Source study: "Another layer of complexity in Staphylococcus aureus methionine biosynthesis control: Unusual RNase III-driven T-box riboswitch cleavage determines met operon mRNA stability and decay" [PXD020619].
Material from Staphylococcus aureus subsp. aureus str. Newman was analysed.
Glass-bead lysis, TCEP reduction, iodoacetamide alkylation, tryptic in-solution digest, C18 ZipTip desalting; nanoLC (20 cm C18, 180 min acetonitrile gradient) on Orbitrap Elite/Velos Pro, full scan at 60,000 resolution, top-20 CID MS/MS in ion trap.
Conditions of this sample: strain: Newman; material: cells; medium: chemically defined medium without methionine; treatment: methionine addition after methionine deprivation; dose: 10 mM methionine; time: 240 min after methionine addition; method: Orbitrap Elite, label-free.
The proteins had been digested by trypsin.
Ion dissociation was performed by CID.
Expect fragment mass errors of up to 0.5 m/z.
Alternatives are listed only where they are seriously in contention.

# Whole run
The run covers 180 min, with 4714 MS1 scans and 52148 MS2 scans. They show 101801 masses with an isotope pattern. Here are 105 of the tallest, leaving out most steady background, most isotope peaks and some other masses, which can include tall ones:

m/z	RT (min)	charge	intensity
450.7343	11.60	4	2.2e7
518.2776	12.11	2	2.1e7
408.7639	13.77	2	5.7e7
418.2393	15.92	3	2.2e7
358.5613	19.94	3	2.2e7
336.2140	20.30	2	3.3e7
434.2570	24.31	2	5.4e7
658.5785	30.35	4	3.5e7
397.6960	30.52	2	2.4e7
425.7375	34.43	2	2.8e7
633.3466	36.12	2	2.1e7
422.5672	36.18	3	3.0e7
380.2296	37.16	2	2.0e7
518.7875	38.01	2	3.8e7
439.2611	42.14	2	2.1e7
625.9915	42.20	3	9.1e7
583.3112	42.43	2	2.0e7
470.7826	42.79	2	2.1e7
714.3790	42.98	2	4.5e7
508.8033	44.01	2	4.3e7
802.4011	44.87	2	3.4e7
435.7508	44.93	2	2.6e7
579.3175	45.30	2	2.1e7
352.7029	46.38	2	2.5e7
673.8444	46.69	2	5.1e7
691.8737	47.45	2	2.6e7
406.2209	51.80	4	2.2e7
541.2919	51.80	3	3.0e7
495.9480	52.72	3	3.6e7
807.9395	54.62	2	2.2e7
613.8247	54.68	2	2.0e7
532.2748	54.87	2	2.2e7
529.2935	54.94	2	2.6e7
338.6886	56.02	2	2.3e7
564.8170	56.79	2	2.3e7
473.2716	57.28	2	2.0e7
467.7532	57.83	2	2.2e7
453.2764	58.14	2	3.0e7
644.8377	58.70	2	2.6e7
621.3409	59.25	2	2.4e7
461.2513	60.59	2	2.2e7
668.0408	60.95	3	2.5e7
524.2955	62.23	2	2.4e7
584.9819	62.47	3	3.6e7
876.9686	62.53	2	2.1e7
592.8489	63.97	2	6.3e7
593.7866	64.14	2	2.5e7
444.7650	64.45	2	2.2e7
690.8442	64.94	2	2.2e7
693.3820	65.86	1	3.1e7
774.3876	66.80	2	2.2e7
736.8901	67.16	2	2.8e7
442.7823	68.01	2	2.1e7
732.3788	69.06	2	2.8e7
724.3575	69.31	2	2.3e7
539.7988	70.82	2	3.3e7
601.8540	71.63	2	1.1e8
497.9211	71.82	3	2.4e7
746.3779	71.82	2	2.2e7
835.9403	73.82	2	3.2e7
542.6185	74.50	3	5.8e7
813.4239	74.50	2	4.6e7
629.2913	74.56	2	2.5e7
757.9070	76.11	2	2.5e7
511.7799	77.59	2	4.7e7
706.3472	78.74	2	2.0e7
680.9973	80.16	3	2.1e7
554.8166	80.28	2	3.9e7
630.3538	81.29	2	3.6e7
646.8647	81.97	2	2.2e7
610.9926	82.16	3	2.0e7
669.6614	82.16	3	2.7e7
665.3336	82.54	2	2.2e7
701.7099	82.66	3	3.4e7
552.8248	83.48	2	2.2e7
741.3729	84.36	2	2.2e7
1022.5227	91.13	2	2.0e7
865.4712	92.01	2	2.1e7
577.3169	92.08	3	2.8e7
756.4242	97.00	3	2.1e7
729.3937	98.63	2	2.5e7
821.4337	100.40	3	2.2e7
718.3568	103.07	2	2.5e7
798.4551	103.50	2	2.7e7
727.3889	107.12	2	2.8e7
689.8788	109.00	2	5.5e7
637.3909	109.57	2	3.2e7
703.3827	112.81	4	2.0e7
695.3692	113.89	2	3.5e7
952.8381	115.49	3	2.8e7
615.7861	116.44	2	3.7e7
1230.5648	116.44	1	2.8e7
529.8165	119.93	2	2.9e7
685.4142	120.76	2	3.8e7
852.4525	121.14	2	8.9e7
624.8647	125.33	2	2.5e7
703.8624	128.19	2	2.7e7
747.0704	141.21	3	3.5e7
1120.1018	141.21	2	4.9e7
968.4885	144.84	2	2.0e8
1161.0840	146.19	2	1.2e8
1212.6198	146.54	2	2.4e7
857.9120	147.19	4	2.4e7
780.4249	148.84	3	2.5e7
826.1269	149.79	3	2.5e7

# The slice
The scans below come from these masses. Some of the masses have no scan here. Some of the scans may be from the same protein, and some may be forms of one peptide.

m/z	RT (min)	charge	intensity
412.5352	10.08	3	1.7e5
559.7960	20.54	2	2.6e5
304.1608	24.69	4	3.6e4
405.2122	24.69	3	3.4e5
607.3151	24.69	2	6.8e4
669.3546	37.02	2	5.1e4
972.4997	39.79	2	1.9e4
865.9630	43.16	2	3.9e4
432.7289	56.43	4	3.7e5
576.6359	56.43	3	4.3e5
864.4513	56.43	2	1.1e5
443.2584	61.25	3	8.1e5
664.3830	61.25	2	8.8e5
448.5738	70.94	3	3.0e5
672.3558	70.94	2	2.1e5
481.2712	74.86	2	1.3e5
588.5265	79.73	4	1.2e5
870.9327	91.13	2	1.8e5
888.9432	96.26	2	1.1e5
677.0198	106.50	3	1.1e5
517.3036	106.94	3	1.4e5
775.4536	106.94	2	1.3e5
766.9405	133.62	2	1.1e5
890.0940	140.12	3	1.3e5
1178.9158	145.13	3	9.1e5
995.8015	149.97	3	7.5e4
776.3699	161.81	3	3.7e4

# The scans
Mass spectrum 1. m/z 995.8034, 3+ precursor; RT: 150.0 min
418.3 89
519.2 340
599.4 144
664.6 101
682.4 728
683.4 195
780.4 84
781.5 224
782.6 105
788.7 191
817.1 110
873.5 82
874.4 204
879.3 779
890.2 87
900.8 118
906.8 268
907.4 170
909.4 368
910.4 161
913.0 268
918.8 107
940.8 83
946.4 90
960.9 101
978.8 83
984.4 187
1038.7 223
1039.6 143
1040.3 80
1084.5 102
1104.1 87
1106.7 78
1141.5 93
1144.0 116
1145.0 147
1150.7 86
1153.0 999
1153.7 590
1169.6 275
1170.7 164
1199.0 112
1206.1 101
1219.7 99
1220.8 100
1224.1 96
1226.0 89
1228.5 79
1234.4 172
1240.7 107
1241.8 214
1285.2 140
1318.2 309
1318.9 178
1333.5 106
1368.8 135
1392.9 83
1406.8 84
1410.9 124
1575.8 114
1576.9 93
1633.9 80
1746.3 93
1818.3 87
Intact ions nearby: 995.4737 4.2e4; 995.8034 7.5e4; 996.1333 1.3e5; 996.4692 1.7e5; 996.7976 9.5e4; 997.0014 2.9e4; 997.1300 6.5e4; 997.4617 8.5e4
Peak identities:
418.3: y3
519.2: y4
682.4: y5
781.5: y6
909.4: y7
1038.7: y8
1169.6: y9
1240.7: y10
1410.9: y12
940.8: y16++
1106.7: b10
1219.7: b11
1575.8: b14
788.7: b14++
817.1: b15++
873.5: b16++
1153.0: b21++
1234.4: b22++
683.4: y5 isotope
782.6: y6 isotope
910.4: y7 isotope
1039.6: y8 isotope
1170.7: y9 isotope
1576.9: b14 isotope
First choice: TLNNEN(deam)GQSFIENLGLAMEQVYTNER, 0.55 or TLNNENGQ(deam)SFIENLGLAMEQVYTNER, 0.15 or TLNN(deam)ENGQSFIENLGLAMEQVYTNER, 0.10 or TLN(deam)NENGQSFIENLGLAMEQVYTNER, 0.10
Source protein: Uncharacterized protein (NWMN_1606, A0A0H3KH13)

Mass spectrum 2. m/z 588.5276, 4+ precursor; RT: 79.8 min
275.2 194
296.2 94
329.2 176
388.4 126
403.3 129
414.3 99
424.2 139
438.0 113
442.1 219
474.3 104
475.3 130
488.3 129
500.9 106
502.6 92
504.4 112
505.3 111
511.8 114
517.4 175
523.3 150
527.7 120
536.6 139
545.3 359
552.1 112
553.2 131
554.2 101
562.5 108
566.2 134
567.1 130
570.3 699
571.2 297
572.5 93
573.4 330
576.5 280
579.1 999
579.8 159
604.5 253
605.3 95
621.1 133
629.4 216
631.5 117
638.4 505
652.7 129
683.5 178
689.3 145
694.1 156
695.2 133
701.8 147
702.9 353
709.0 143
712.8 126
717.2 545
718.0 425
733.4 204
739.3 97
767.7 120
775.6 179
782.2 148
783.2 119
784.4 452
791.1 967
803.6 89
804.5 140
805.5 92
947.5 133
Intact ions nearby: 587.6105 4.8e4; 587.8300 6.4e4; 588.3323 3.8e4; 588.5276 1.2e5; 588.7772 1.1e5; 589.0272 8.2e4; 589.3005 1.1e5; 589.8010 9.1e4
Peak identities:
562.5: y4
545.3: y9++
638.4: y11++
702.9: y12++
947.5: b7
739.3: b12++
775.6: y6 or y13-H2O++
784.4: b6 or y13++
First choice: VWGYDYYEDANTVNVHIHR, 0.98
Source protein: Response regulator SaeR (saeR, Q840P8)

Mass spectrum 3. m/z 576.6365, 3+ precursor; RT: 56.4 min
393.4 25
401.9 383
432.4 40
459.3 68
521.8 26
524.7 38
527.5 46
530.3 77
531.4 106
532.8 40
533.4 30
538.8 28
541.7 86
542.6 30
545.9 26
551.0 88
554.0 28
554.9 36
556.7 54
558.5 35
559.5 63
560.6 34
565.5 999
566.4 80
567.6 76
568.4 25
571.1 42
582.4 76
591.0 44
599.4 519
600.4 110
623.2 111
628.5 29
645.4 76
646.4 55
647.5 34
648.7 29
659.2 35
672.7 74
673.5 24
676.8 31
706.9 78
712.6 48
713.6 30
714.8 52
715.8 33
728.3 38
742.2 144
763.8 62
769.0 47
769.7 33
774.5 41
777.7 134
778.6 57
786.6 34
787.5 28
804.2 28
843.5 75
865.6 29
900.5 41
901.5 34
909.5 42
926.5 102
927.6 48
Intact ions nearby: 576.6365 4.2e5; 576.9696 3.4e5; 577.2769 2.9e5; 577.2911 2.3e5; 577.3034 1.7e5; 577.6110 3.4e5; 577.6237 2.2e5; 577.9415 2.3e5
Peak identities:
432.4: y3
531.4: y4
401.9: y6++
565.5: y9++
623.2: y10++
926.5: b8
541.7: b9++
777.7: b13++
599.4: b5 or b10++
927.6: b8 isotope
First choice: NNRVDIVDRDVWAR, 0.99
Source protein: Ferrichrome ABC transporter lipoprotein (NWMN_2078, A0A0H3K9U6)

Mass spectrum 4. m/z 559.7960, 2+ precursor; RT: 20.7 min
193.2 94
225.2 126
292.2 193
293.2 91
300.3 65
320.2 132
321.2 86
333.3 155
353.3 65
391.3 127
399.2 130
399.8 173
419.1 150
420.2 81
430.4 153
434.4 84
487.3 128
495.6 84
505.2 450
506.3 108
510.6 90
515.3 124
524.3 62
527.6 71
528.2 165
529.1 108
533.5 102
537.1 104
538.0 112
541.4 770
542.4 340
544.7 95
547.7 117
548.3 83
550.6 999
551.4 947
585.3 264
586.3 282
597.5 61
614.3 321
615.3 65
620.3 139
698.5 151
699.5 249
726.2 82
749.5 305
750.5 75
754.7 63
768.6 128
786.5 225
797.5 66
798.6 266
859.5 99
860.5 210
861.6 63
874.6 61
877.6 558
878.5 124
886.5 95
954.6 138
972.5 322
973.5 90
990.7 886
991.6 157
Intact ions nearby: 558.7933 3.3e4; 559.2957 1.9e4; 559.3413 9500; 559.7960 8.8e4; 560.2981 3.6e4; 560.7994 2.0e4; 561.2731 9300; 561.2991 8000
Peak identities:
333.3: y2
434.4: y3
505.2: y4
620.3: y5
749.5: y6
877.6: y7
990.7: y8
614.3: b5
786.5: b7
972.5: b8
859.5: y7-H2O
860.5: y7-NH3
225.2: b2-NH3
353.3: b3-NH3
597.5: b5-NH3
768.6: b7-H2O
954.6: b8-H2O
550.6: prec-H2O++
506.3: y4 isotope
615.3: b5 isotope
750.5: y6 isotope
861.6: y7-NH3 isotope
878.5: y7 isotope
973.5: b8 isotope
991.6: y8 isotope
First choice: KLQEDATWK, 0.99
Source protein: Ferrichrome ABC transporter lipoprotein (NWMN_2078, A0A0H3K9U6)

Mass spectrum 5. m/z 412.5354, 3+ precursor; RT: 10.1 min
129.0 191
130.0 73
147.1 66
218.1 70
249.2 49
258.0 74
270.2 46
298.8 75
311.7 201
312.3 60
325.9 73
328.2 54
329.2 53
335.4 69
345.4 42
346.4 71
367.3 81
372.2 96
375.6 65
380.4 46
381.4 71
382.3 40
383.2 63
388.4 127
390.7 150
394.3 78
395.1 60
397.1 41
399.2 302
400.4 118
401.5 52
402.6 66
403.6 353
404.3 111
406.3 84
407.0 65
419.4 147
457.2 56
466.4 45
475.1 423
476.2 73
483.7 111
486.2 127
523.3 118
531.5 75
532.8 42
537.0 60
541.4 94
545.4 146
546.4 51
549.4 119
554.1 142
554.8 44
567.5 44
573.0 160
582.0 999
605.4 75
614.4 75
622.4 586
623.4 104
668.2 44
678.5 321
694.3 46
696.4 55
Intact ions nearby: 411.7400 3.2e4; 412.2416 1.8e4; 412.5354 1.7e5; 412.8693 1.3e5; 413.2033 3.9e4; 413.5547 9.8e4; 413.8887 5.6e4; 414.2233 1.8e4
Peak identities: no assignments
First choice: no peptide assigned

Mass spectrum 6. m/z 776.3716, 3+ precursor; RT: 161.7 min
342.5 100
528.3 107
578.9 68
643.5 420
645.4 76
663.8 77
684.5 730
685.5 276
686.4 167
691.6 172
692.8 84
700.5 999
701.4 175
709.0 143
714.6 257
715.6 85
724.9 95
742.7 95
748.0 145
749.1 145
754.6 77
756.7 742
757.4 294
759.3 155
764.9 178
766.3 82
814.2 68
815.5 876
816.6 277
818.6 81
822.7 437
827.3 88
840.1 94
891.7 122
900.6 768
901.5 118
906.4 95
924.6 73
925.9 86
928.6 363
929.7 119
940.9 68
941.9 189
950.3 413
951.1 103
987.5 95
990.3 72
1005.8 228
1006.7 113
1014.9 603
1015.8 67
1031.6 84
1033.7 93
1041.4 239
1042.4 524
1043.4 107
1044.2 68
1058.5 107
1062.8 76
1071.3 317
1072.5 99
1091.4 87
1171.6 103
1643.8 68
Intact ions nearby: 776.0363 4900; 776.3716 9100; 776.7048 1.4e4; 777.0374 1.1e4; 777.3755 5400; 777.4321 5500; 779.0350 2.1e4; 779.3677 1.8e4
Peak identities:
827.3: y7
578.9: y10++
764.9: y13++
814.2: y14++
700.5: b6
1171.6: b10
1091.4: b19++
924.6: y8-NH3
643.5: y11++ or b11++
742.7: y19+++ or b13-NH3++
1042.4: y9 or b9
701.4: b6 isotope
First choice: TQNIKDVNEENTNNTSKYSK, 0.90
Source protein: Putative sorbitol PTS, EIIBC (srlE, I1W5C6)

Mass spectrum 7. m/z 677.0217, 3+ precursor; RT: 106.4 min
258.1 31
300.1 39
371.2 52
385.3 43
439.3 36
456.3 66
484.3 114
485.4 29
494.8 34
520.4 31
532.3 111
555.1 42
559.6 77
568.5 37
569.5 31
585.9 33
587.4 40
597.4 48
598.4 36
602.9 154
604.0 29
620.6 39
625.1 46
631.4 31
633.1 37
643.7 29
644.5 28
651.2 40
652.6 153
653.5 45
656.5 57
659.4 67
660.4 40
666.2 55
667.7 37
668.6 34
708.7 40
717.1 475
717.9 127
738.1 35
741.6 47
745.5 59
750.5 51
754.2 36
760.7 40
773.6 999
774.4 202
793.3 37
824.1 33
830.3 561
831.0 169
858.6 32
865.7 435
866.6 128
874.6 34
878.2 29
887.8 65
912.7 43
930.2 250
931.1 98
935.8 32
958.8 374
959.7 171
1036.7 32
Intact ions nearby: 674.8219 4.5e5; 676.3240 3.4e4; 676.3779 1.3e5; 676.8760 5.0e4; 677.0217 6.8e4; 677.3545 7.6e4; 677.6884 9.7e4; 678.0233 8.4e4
Peak identities:
602.9: y9++
652.6: y10++
717.1: y11++
773.6: y12++
830.3: y13++
865.7: y14++
930.2: y15++
958.8: y16++
300.1: b3
371.2: b4
484.3: b5
597.4: b6
485.4: b5 isotope
First choice: LGEALIEVSEIREPC(cam)WK, 0.99
Source protein: Uncharacterized protein (NWMN_2238, A0A0H3KA47)

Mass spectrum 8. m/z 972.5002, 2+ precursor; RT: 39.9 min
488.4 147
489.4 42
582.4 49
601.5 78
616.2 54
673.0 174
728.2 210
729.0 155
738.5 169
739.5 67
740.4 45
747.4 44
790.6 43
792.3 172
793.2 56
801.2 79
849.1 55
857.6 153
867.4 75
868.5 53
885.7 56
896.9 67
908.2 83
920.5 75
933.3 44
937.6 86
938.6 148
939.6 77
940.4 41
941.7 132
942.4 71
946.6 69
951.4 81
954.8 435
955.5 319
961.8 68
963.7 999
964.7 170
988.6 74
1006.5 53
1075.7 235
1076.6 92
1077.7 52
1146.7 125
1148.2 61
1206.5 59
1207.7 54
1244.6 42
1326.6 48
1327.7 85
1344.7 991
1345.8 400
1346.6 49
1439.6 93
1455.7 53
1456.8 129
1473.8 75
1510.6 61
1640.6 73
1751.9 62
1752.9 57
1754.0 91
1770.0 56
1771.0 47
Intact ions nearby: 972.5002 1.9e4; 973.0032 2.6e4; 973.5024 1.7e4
Peak identities:
488.4: y4
601.5: y5
738.5: y6
938.6: y8
1075.7: y9
1146.7: y10
1344.7: y12
673.0: y12++
801.2: y14++
857.6: y15++
908.2: y16++
1006.5: b9
1456.8: b13
1770.0: b16
920.5: y8-H2O
1327.7: y12-NH3
1455.7: y13-NH3
728.2: y13-H2O++
792.3: y14-H2O++
582.4: b5-H2O
988.6: b9-H2O
1751.9: b16-H2O
963.7: prec-H2O++
489.4: y4 isotope
739.5: y6 isotope
939.6: y8 isotope
1076.6: y9 isotope
1345.8: y12 isotope
1771.0: b16 isotope
First choice: ETLQQPTAHAEHIAIER, 0.99
Source protein: tRNA-specific adenosine deaminase (tadA, Q99W51)

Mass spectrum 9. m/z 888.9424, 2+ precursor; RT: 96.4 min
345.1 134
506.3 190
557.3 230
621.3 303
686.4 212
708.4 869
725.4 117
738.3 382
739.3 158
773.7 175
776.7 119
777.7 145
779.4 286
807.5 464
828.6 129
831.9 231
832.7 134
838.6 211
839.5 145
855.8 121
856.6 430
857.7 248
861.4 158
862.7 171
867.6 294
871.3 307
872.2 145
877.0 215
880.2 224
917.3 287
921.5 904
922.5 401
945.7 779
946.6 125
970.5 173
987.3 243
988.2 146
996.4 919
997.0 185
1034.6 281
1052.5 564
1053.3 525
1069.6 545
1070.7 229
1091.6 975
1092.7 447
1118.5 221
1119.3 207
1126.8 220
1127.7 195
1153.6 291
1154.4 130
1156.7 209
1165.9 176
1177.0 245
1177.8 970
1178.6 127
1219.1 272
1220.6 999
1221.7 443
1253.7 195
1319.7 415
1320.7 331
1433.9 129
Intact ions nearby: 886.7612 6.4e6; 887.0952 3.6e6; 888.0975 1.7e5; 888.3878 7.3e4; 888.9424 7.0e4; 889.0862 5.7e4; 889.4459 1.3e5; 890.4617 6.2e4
Peak identities:
506.3: y4
621.3: y5
708.4: y6
807.5: y7
921.5: y8
1034.6: y9
1091.6: y10
1220.6: y11
1319.7: y12
345.1: b3
557.3: b5
686.4: b6
856.6: b8
970.5: b9
1069.6: b10
1156.7: b11
725.4: b7-H2O
1253.7: b12-H2O
838.6: y15++ or b8-H2O
880.2: prec-H2O++
857.7: b8 isotope
922.5: y8 isotope
1070.7: b10 isotope
1092.7: y10 isotope
1221.7: y11 isotope
1320.7: y12 isotope
First choice: TNEIVEGLNVSDMTVR, 0.99
Source protein: Lactose phosphotransferase system repressor (lacR, P67743)

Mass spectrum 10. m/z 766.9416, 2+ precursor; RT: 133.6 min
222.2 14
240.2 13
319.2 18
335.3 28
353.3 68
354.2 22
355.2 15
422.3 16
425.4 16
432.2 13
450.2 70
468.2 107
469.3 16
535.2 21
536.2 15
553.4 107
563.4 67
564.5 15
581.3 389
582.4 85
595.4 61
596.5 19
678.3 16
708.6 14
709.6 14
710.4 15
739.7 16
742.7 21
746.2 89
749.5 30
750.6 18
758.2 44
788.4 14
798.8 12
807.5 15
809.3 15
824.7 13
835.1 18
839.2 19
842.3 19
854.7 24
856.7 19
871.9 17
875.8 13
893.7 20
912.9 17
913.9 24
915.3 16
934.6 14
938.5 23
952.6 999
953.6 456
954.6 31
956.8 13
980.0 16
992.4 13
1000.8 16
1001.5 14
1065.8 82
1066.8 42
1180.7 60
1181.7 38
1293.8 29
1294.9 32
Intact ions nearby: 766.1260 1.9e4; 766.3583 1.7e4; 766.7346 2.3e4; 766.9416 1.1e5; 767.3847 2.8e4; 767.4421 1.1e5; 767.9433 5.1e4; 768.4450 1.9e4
Peak identities:
595.4: y5
952.6: y8
1065.8: y9
1180.7: y10
1293.8: y11
353.3: b3
468.2: b4
581.3: b5
938.5: b8
335.3: b3-H2O
450.2: b4-H2O
563.4: b5-H2O
553.4: a5
758.2: prec-H2O++
354.2: b3 isotope
469.3: b4 isotope
564.5: b5-H2O isotope
582.4: b5 isotope
596.5: y5 isotope
953.6: y8 isotope
1066.8: y9 isotope
1181.7: y10 isotope
First choice: (pyro)-QKLDIPFIYLTAK, 0.99
Source protein: Response regulator SaeR (saeR, Q840P8)

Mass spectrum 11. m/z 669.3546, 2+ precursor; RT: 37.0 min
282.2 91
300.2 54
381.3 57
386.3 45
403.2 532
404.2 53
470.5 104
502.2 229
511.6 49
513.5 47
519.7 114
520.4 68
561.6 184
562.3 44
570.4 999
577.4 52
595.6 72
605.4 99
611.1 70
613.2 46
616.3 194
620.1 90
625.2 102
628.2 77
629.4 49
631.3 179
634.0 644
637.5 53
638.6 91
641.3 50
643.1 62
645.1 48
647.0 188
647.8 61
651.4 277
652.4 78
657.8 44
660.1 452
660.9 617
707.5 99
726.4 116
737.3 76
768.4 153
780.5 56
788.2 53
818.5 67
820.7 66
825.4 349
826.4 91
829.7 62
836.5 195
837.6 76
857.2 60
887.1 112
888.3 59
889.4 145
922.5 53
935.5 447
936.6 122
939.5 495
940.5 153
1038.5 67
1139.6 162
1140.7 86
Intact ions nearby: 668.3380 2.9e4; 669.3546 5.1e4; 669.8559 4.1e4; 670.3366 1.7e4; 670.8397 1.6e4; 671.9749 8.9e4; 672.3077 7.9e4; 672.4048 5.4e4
Peak identities:
403.2: y3
502.2: y4
631.3: y5
768.4: y6
825.4: y7
939.5: y8
470.5: y8++
1038.5: y9
519.7: y9++
1139.6: y10
620.1: y11++
300.2: b3
570.4: b6
707.5: b7
836.5: b8
935.5: b9
613.2: y5-H2O
922.5: y8-NH3
282.2: b3-H2O
381.3: b4-H2O
818.5: b8-H2O
660.1: prec-H2O++
404.2: y3 isotope
826.4: y7 isotope
837.6: b8 isotope
936.6: b9 isotope
940.5: y8 isotope
1140.7: y10 isotope
First choice: VVTVNGHEVPMR, 0.99
Source protein: Response regulator SaeR (saeR, Q840P8)

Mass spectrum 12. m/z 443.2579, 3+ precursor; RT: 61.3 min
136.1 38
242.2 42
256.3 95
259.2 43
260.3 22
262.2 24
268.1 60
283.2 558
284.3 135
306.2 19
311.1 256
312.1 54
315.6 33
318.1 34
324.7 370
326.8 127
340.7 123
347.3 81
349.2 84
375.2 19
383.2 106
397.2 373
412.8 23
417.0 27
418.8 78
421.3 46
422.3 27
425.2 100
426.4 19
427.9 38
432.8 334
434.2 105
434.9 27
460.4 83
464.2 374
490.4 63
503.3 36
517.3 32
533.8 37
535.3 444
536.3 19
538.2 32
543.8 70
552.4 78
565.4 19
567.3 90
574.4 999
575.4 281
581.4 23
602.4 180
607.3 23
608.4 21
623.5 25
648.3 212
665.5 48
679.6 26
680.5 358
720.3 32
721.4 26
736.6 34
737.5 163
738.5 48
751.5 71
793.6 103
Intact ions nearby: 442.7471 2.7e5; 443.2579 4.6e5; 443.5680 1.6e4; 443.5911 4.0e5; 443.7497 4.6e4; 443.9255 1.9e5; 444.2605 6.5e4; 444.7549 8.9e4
Peak identities:
262.2: y2
349.2: y3
464.2: y4
535.3: y5
268.1: y5++
648.3: y6
324.7: y6++
543.8: y10++
242.2: b2
567.3: b5
680.5: b6
340.7: b6++
793.6: b7
397.2: b7++
432.8: b8++
490.4: b9++
533.8: b10++
517.3: y5-H2O
536.3: y5 isotope
First choice: LKPDLIIADSSR, 0.99
Source protein: Ferrichrome ABC transporter lipoprotein (NWMN_2078, A0A0H3K9U6)

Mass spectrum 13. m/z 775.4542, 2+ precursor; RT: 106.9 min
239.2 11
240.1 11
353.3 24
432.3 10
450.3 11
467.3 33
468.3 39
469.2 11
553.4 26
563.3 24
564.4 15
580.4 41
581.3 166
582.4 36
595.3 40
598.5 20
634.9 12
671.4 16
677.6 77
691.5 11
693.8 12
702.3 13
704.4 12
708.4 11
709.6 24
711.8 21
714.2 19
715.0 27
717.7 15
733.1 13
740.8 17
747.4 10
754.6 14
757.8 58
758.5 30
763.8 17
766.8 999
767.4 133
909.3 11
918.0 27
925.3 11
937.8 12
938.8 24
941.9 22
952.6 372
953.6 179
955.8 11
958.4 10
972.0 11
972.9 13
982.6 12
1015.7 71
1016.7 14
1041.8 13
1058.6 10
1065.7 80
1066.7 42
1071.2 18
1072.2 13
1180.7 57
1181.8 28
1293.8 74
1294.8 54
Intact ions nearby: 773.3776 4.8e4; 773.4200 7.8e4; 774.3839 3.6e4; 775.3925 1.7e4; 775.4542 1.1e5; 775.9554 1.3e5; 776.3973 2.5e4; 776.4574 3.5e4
Relative to scan 10, this peptide measures about 17.03 Da heavier. Shared peaks include scan 10's y5, y8, y9, y10 and y11.
Peak identities:
595.3: y5
952.6: y8
1065.7: y9
1180.7: y10
1293.8: y11
353.3: b3-NH3
467.3: b4-H2O
468.3: b4-NH3
580.4: b5-H2O
581.3: b5-NH3
766.8: prec-H2O++
469.2: b4-NH3 isotope
582.4: b5-NH3 isotope
953.6: y8 isotope
1066.7: y9 isotope
1181.8: y10 isotope
1294.8: y11 isotope
First choice: QKLDIPFIYLTAK, 0.99
Source protein: Response regulator SaeR (saeR, Q840P8)

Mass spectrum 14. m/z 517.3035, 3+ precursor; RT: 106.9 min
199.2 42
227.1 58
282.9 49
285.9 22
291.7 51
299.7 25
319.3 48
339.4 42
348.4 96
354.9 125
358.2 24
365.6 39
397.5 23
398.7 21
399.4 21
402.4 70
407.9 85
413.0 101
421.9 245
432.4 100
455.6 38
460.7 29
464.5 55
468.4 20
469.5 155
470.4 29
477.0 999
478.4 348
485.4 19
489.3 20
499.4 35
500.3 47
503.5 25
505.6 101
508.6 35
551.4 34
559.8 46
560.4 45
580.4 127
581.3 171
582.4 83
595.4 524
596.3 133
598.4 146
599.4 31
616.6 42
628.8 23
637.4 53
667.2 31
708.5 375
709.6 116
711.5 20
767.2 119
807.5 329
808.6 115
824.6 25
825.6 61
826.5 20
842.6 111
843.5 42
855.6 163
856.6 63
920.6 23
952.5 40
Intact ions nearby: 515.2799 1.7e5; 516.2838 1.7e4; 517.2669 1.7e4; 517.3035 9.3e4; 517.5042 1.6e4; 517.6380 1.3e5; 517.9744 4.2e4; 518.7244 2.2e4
Compared with scan 10, this peptide measures about 17.02 Da heavier. Shared peaks include scan 10's y5 and y8. Shifted by that mass: scan 10's b4 to 485.4, b5 to 598.4.
Peak identities:
319.3: y3
432.4: y4
595.4: y5
708.5: y6
354.9: y6++
855.6: y7
952.5: y8
477.0: y8++
485.4: b4
598.4: b5
348.4: b6++
842.6: b7
421.9: b7++
478.4: b8++
616.6: b10++
580.4: b5-H2O
581.3: b5-NH3
413.0: b7-H2O++
469.5: b8-H2O++
582.4: b5-NH3 isotope
596.3: y5 isotope
599.4: b5 isotope
709.6: y6 isotope
843.5: b7 isotope
856.6: y7 isotope
First choice: QKLDIPFIYLTAK, 0.99
Source protein: Response regulator SaeR (saeR, Q840P8)

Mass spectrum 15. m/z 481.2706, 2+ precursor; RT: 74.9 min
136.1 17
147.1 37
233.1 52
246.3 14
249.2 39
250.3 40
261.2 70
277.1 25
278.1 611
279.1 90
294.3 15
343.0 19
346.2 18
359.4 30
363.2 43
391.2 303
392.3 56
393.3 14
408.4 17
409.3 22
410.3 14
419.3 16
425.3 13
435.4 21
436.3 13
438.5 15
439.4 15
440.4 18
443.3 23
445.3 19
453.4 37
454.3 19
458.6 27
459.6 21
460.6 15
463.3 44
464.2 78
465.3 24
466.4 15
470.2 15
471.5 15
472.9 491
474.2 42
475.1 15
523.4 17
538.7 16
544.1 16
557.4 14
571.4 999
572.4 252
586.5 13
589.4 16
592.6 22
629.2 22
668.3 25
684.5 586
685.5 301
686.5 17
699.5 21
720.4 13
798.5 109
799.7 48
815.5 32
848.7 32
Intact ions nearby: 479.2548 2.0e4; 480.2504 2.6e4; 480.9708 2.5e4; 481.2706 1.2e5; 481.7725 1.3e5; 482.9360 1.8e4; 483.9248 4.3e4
Peak identities:
147.1: y1
359.4: y3
571.4: y5
684.5: y6
798.5: y7
278.1: b2
391.2: b3
815.5: b7
261.2: b2-NH3
699.5: b6-NH3
250.3: a2
363.2: a3
392.3: b3 isotope
572.4: y5 isotope
685.5: y6 isotope
799.7: y7 isotope
First choice: YNIPDLVK, 0.99
Source protein: Uncharacterized protein (NWMN_2238, A0A0H3KA47)

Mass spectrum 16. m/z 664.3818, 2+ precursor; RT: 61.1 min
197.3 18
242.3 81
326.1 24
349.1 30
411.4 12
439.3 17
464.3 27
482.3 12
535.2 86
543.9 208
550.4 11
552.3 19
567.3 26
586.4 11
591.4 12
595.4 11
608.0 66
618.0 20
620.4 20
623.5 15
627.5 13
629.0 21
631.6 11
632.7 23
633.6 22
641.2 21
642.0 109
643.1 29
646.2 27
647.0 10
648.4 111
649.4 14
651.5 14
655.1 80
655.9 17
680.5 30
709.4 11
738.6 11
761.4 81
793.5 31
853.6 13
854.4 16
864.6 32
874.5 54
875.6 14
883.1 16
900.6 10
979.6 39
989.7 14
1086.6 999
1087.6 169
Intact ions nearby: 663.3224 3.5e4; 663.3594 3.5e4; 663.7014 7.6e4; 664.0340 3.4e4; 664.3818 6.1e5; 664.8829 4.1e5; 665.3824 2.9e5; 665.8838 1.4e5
The same neutral mass as scan 12, at another charge and at about the same time. Recurring here: that scan's b5, b6, b7, y3, y4, y5, y6 and y10++.
Peak identities:
349.1: y3
464.3: y4
535.2: y5
648.4: y6
761.4: y7
874.5: y8
1086.6: y10
543.9: y10++
608.0: y11++
242.3: b2
567.3: b5
680.5: b6
793.5: b7
864.6: b8
979.6: b9
655.1: prec-H2O++
649.4: y6 isotope
875.6: y8 isotope
1087.6: y10 isotope
First choice: LKPDLIIADSSR, 0.99
Source protein: Ferrichrome ABC transporter lipoprotein (NWMN_2078, A0A0H3K9U6)

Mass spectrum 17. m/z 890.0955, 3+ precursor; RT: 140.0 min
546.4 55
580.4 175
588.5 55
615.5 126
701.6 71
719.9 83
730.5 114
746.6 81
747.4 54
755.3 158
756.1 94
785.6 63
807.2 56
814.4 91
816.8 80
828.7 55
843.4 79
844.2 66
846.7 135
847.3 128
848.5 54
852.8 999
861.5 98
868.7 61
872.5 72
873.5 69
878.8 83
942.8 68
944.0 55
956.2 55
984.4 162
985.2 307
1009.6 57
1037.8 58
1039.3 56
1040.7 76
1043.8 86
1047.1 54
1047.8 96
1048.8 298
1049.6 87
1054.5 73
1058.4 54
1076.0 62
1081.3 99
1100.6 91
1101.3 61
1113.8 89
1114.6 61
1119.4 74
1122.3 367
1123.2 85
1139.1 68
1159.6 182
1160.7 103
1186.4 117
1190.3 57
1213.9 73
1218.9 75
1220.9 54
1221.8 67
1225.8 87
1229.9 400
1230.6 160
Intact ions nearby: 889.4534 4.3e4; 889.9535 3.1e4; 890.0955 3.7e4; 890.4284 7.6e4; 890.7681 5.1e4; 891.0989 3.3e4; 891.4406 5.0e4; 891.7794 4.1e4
Peak identities:
615.5: y5
730.5: y6
861.5: y7
1047.8: y8
816.8: y13++
956.2: y15++
984.4: y16++
1048.8: y17++
1122.3: y18++
1186.4: y19++
1229.9: y20++
852.8: y21+++
First choice: IPSQFQGFMTELNQWMDTNRPK, 0.99
Source protein: Uncharacterized protein (NWMN_1606, A0A0H3KH13)

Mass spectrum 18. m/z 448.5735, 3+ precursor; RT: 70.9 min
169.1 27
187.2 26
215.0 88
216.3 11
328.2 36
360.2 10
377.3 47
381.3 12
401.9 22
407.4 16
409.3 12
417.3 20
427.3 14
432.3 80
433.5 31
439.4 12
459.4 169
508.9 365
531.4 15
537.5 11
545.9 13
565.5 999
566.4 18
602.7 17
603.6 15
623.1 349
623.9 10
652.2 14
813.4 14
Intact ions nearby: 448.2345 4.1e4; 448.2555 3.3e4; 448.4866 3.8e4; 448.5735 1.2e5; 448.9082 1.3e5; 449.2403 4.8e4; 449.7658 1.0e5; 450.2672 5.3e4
Compared with scan 3, this peptide measures about 384.19 Da lighter. The peaks in common include scan 3's y3, y6++, y9++ and y10++.
Peak identities:
432.3: y3
401.9: y6++
459.4: y7++
508.9: y8++
565.5: y9++
377.3: y9+++
623.1: y10++
215.0: b2
328.2: b3
813.4: b7
187.2: a2
First choice: VDIVDRDVWAR, 0.99
Source protein: Ferrichrome ABC transporter lipoprotein (NWMN_2078, A0A0H3K9U6)

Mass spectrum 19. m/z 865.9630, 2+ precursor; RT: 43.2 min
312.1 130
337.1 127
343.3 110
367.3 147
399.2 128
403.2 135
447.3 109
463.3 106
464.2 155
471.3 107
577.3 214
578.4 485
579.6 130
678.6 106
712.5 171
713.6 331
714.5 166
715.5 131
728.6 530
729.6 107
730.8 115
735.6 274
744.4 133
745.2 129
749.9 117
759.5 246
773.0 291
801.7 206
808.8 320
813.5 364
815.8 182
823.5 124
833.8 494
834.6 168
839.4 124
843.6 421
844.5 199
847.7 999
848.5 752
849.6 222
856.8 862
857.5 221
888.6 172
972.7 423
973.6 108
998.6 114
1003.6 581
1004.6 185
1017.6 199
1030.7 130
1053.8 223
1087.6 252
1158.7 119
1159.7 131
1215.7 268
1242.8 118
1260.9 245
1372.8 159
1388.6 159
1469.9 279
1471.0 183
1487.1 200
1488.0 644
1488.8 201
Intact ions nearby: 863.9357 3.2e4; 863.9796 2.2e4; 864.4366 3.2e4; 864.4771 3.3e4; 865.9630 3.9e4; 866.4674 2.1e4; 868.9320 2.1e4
Peak identities:
343.3: y3
728.6: y7
843.6: y8
972.7: y9
1087.6: y10
1215.7: y11
808.8: y15++
759.5: b7
888.6: b8
1003.6: b9
1260.9: b12
1488.0: b14
399.2: b4-H2O
1469.9: b14-H2O
856.8: prec-H2O++
729.6: y7 isotope
844.5: y8 isotope
973.6: y9 isotope
1004.6: b9 isotope
1471.0: b14-H2O isotope
1488.8: b14 isotope
First choice: DTISVKDEN(deam)GTVKVPK, 0.98
Source protein: Ferrichrome ABC transporter lipoprotein (NWMN_2078, A0A0H3K9U6)

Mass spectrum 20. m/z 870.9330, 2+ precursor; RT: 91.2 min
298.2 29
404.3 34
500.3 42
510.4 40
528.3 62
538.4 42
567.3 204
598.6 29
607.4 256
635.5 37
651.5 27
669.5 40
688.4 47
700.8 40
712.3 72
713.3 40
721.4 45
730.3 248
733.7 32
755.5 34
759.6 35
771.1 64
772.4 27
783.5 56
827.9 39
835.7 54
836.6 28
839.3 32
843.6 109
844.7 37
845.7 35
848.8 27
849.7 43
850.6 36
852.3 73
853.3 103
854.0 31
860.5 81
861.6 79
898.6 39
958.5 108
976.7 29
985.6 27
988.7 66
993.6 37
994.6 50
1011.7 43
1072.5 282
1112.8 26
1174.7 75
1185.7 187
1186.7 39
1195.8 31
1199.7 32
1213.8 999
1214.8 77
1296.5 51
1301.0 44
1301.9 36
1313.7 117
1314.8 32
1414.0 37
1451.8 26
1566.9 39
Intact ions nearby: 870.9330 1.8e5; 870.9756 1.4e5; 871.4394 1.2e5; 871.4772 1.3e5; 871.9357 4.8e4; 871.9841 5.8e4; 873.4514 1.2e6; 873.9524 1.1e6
Peak identities:
404.3: y3
567.3: y4
730.3: y5
843.6: y6
958.5: y7
1072.5: y8
1185.7: y9
1313.7: y10
721.4: y11++
771.1: y12++
669.5: b6
783.5: b7
898.6: b8
1011.7: b9
1174.7: b10
1451.8: b12
1566.9: b13
712.3: y5-H2O
538.4: b5-H2O
651.5: b6-H2O
993.6: b9-H2O
994.6: b9-NH3
755.5: a7
844.7: y6 isotope
1186.7: y9 isotope
1314.8: y10 isotope
First choice: LSVQQLNDLYYNDR, 0.99
Source protein: Uncharacterized protein (NWMN_2238, A0A0H3KA47)

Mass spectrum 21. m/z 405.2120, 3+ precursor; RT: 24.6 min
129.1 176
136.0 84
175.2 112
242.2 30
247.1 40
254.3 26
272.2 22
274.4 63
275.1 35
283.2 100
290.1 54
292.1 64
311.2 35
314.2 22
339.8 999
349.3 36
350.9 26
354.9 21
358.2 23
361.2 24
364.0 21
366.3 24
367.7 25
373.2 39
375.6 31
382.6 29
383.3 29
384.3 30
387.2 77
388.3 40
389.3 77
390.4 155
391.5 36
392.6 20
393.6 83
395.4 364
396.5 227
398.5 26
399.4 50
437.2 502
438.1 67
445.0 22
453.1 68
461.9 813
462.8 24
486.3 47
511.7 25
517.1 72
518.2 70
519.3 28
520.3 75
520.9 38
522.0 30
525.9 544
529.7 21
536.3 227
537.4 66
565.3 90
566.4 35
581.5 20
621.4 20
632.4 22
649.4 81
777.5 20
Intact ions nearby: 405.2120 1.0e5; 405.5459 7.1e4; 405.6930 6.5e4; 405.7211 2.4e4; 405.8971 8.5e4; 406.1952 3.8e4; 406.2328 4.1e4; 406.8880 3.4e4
Peak identities:
175.2: y1
290.1: y2
437.2: y3
565.3: y4
283.2: y4++
339.8: y5++
461.9: y7++
525.9: y8++
292.1: b2
536.3: b4
649.4: b5
520.3: b8++
272.2: y2-H2O
395.4: y6-H2O++
136.0: imm(Y)
438.1: y3 isotope
537.4: b4 isotope
566.4: y4 isotope
First choice: YKDEIKFDR, 0.99
Source protein: Ferrichrome ABC transporter lipoprotein (NWMN_2078, A0A0H3K9U6)

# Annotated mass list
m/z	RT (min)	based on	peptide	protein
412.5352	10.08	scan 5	unknown	-
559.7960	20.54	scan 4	KLQEDATWK	Ferrichrome ABC transporter lipoprotein (A0A0H3K9U6)
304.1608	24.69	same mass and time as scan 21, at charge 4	YKDEIKFDR	Ferrichrome ABC transporter lipoprotein (A0A0H3K9U6)
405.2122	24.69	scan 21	YKDEIKFDR	Ferrichrome ABC transporter lipoprotein (A0A0H3K9U6)
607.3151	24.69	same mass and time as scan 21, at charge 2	YKDEIKFDR	Ferrichrome ABC transporter lipoprotein (A0A0H3K9U6)
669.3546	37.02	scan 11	VVTVNGHEVPMR	saeR
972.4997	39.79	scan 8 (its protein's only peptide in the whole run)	ETLQQPTAHAEHIAIER	tadA (rests on one peptide)
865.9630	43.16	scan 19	DTISVKDEN(deam)GTVKVPK	Ferrichrome ABC transporter lipoprotein (A0A0H3K9U6)
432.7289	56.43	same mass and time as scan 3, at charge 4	NNRVDIVDRDVWAR	Ferrichrome ABC transporter lipoprotein (A0A0H3K9U6)
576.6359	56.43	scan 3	NNRVDIVDRDVWAR	Ferrichrome ABC transporter lipoprotein (A0A0H3K9U6)
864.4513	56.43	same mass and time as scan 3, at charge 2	NNRVDIVDRDVWAR	Ferrichrome ABC transporter lipoprotein (A0A0H3K9U6)
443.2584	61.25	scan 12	LKPDLIIADSSR	Ferrichrome ABC transporter lipoprotein (A0A0H3K9U6)
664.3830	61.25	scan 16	LKPDLIIADSSR	Ferrichrome ABC transporter lipoprotein (A0A0H3K9U6)
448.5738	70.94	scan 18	VDIVDRDVWAR	Ferrichrome ABC transporter lipoprotein (A0A0H3K9U6)
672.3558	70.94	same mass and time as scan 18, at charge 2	VDIVDRDVWAR	Ferrichrome ABC transporter lipoprotein (A0A0H3K9U6)
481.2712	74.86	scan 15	YNIPDLVK	Uncharacterized protein (A0A0H3KA47)
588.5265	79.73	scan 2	VWGYDYYEDANTVNVHIHR	saeR
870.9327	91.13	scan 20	LSVQQLNDLYYNDR	Uncharacterized protein (A0A0H3KA47)
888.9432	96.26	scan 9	TNEIVEGLNVSDMTVR	lacR
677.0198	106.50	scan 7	LGEALIEVSEIREPC(cam)WK	Uncharacterized protein (A0A0H3KA47)
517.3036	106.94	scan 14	QKLDIPFIYLTAK	saeR
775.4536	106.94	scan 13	QKLDIPFIYLTAK	saeR
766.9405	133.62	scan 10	(pyro)-QKLDIPFIYLTAK	saeR
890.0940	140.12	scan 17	IPSQFQGFMTELNQWMDTNRPK	Uncharacterized protein (A0A0H3KH13)
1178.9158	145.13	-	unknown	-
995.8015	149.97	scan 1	TLNNEN(deam)GQSFIENLGLAMEQVYTNER (site uncertain)	Uncharacterized protein (A0A0H3KH13)
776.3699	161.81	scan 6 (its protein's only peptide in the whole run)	TQNIKDVNEENTNNTSKYSK	srlE (rests on one peptide)

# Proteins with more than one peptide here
- Scans 1 and 17: 2 peptides of Uncharacterized protein (NWMN_1606, A0A0H3KH13). These scans cover residues 21-46 and 293-314 of its 315 residues.
- Scans 2, 10, 11, 13 and 14: 3 peptides of Response regulator SaeR (saeR, Q840P8). These scans cover residues 69-81, 143-154 and 181-199 of its 228 residues.
- Scans 3, 4, 12, 16, 18, 19 and 21: 6 peptides of Ferrichrome ABC transporter lipoprotein (NWMN_2078, A0A0H3K9U6). These scans cover residues 37-52, 115-126, 184-192, 276-284 and 291-304 of its 327 residues.
- Scans 7, 15 and 20: 3 peptides of Uncharacterized protein (NWMN_2238, A0A0H3KA47). These scans cover residues 106-122, 127-134 and 172-185 of its 217 residues.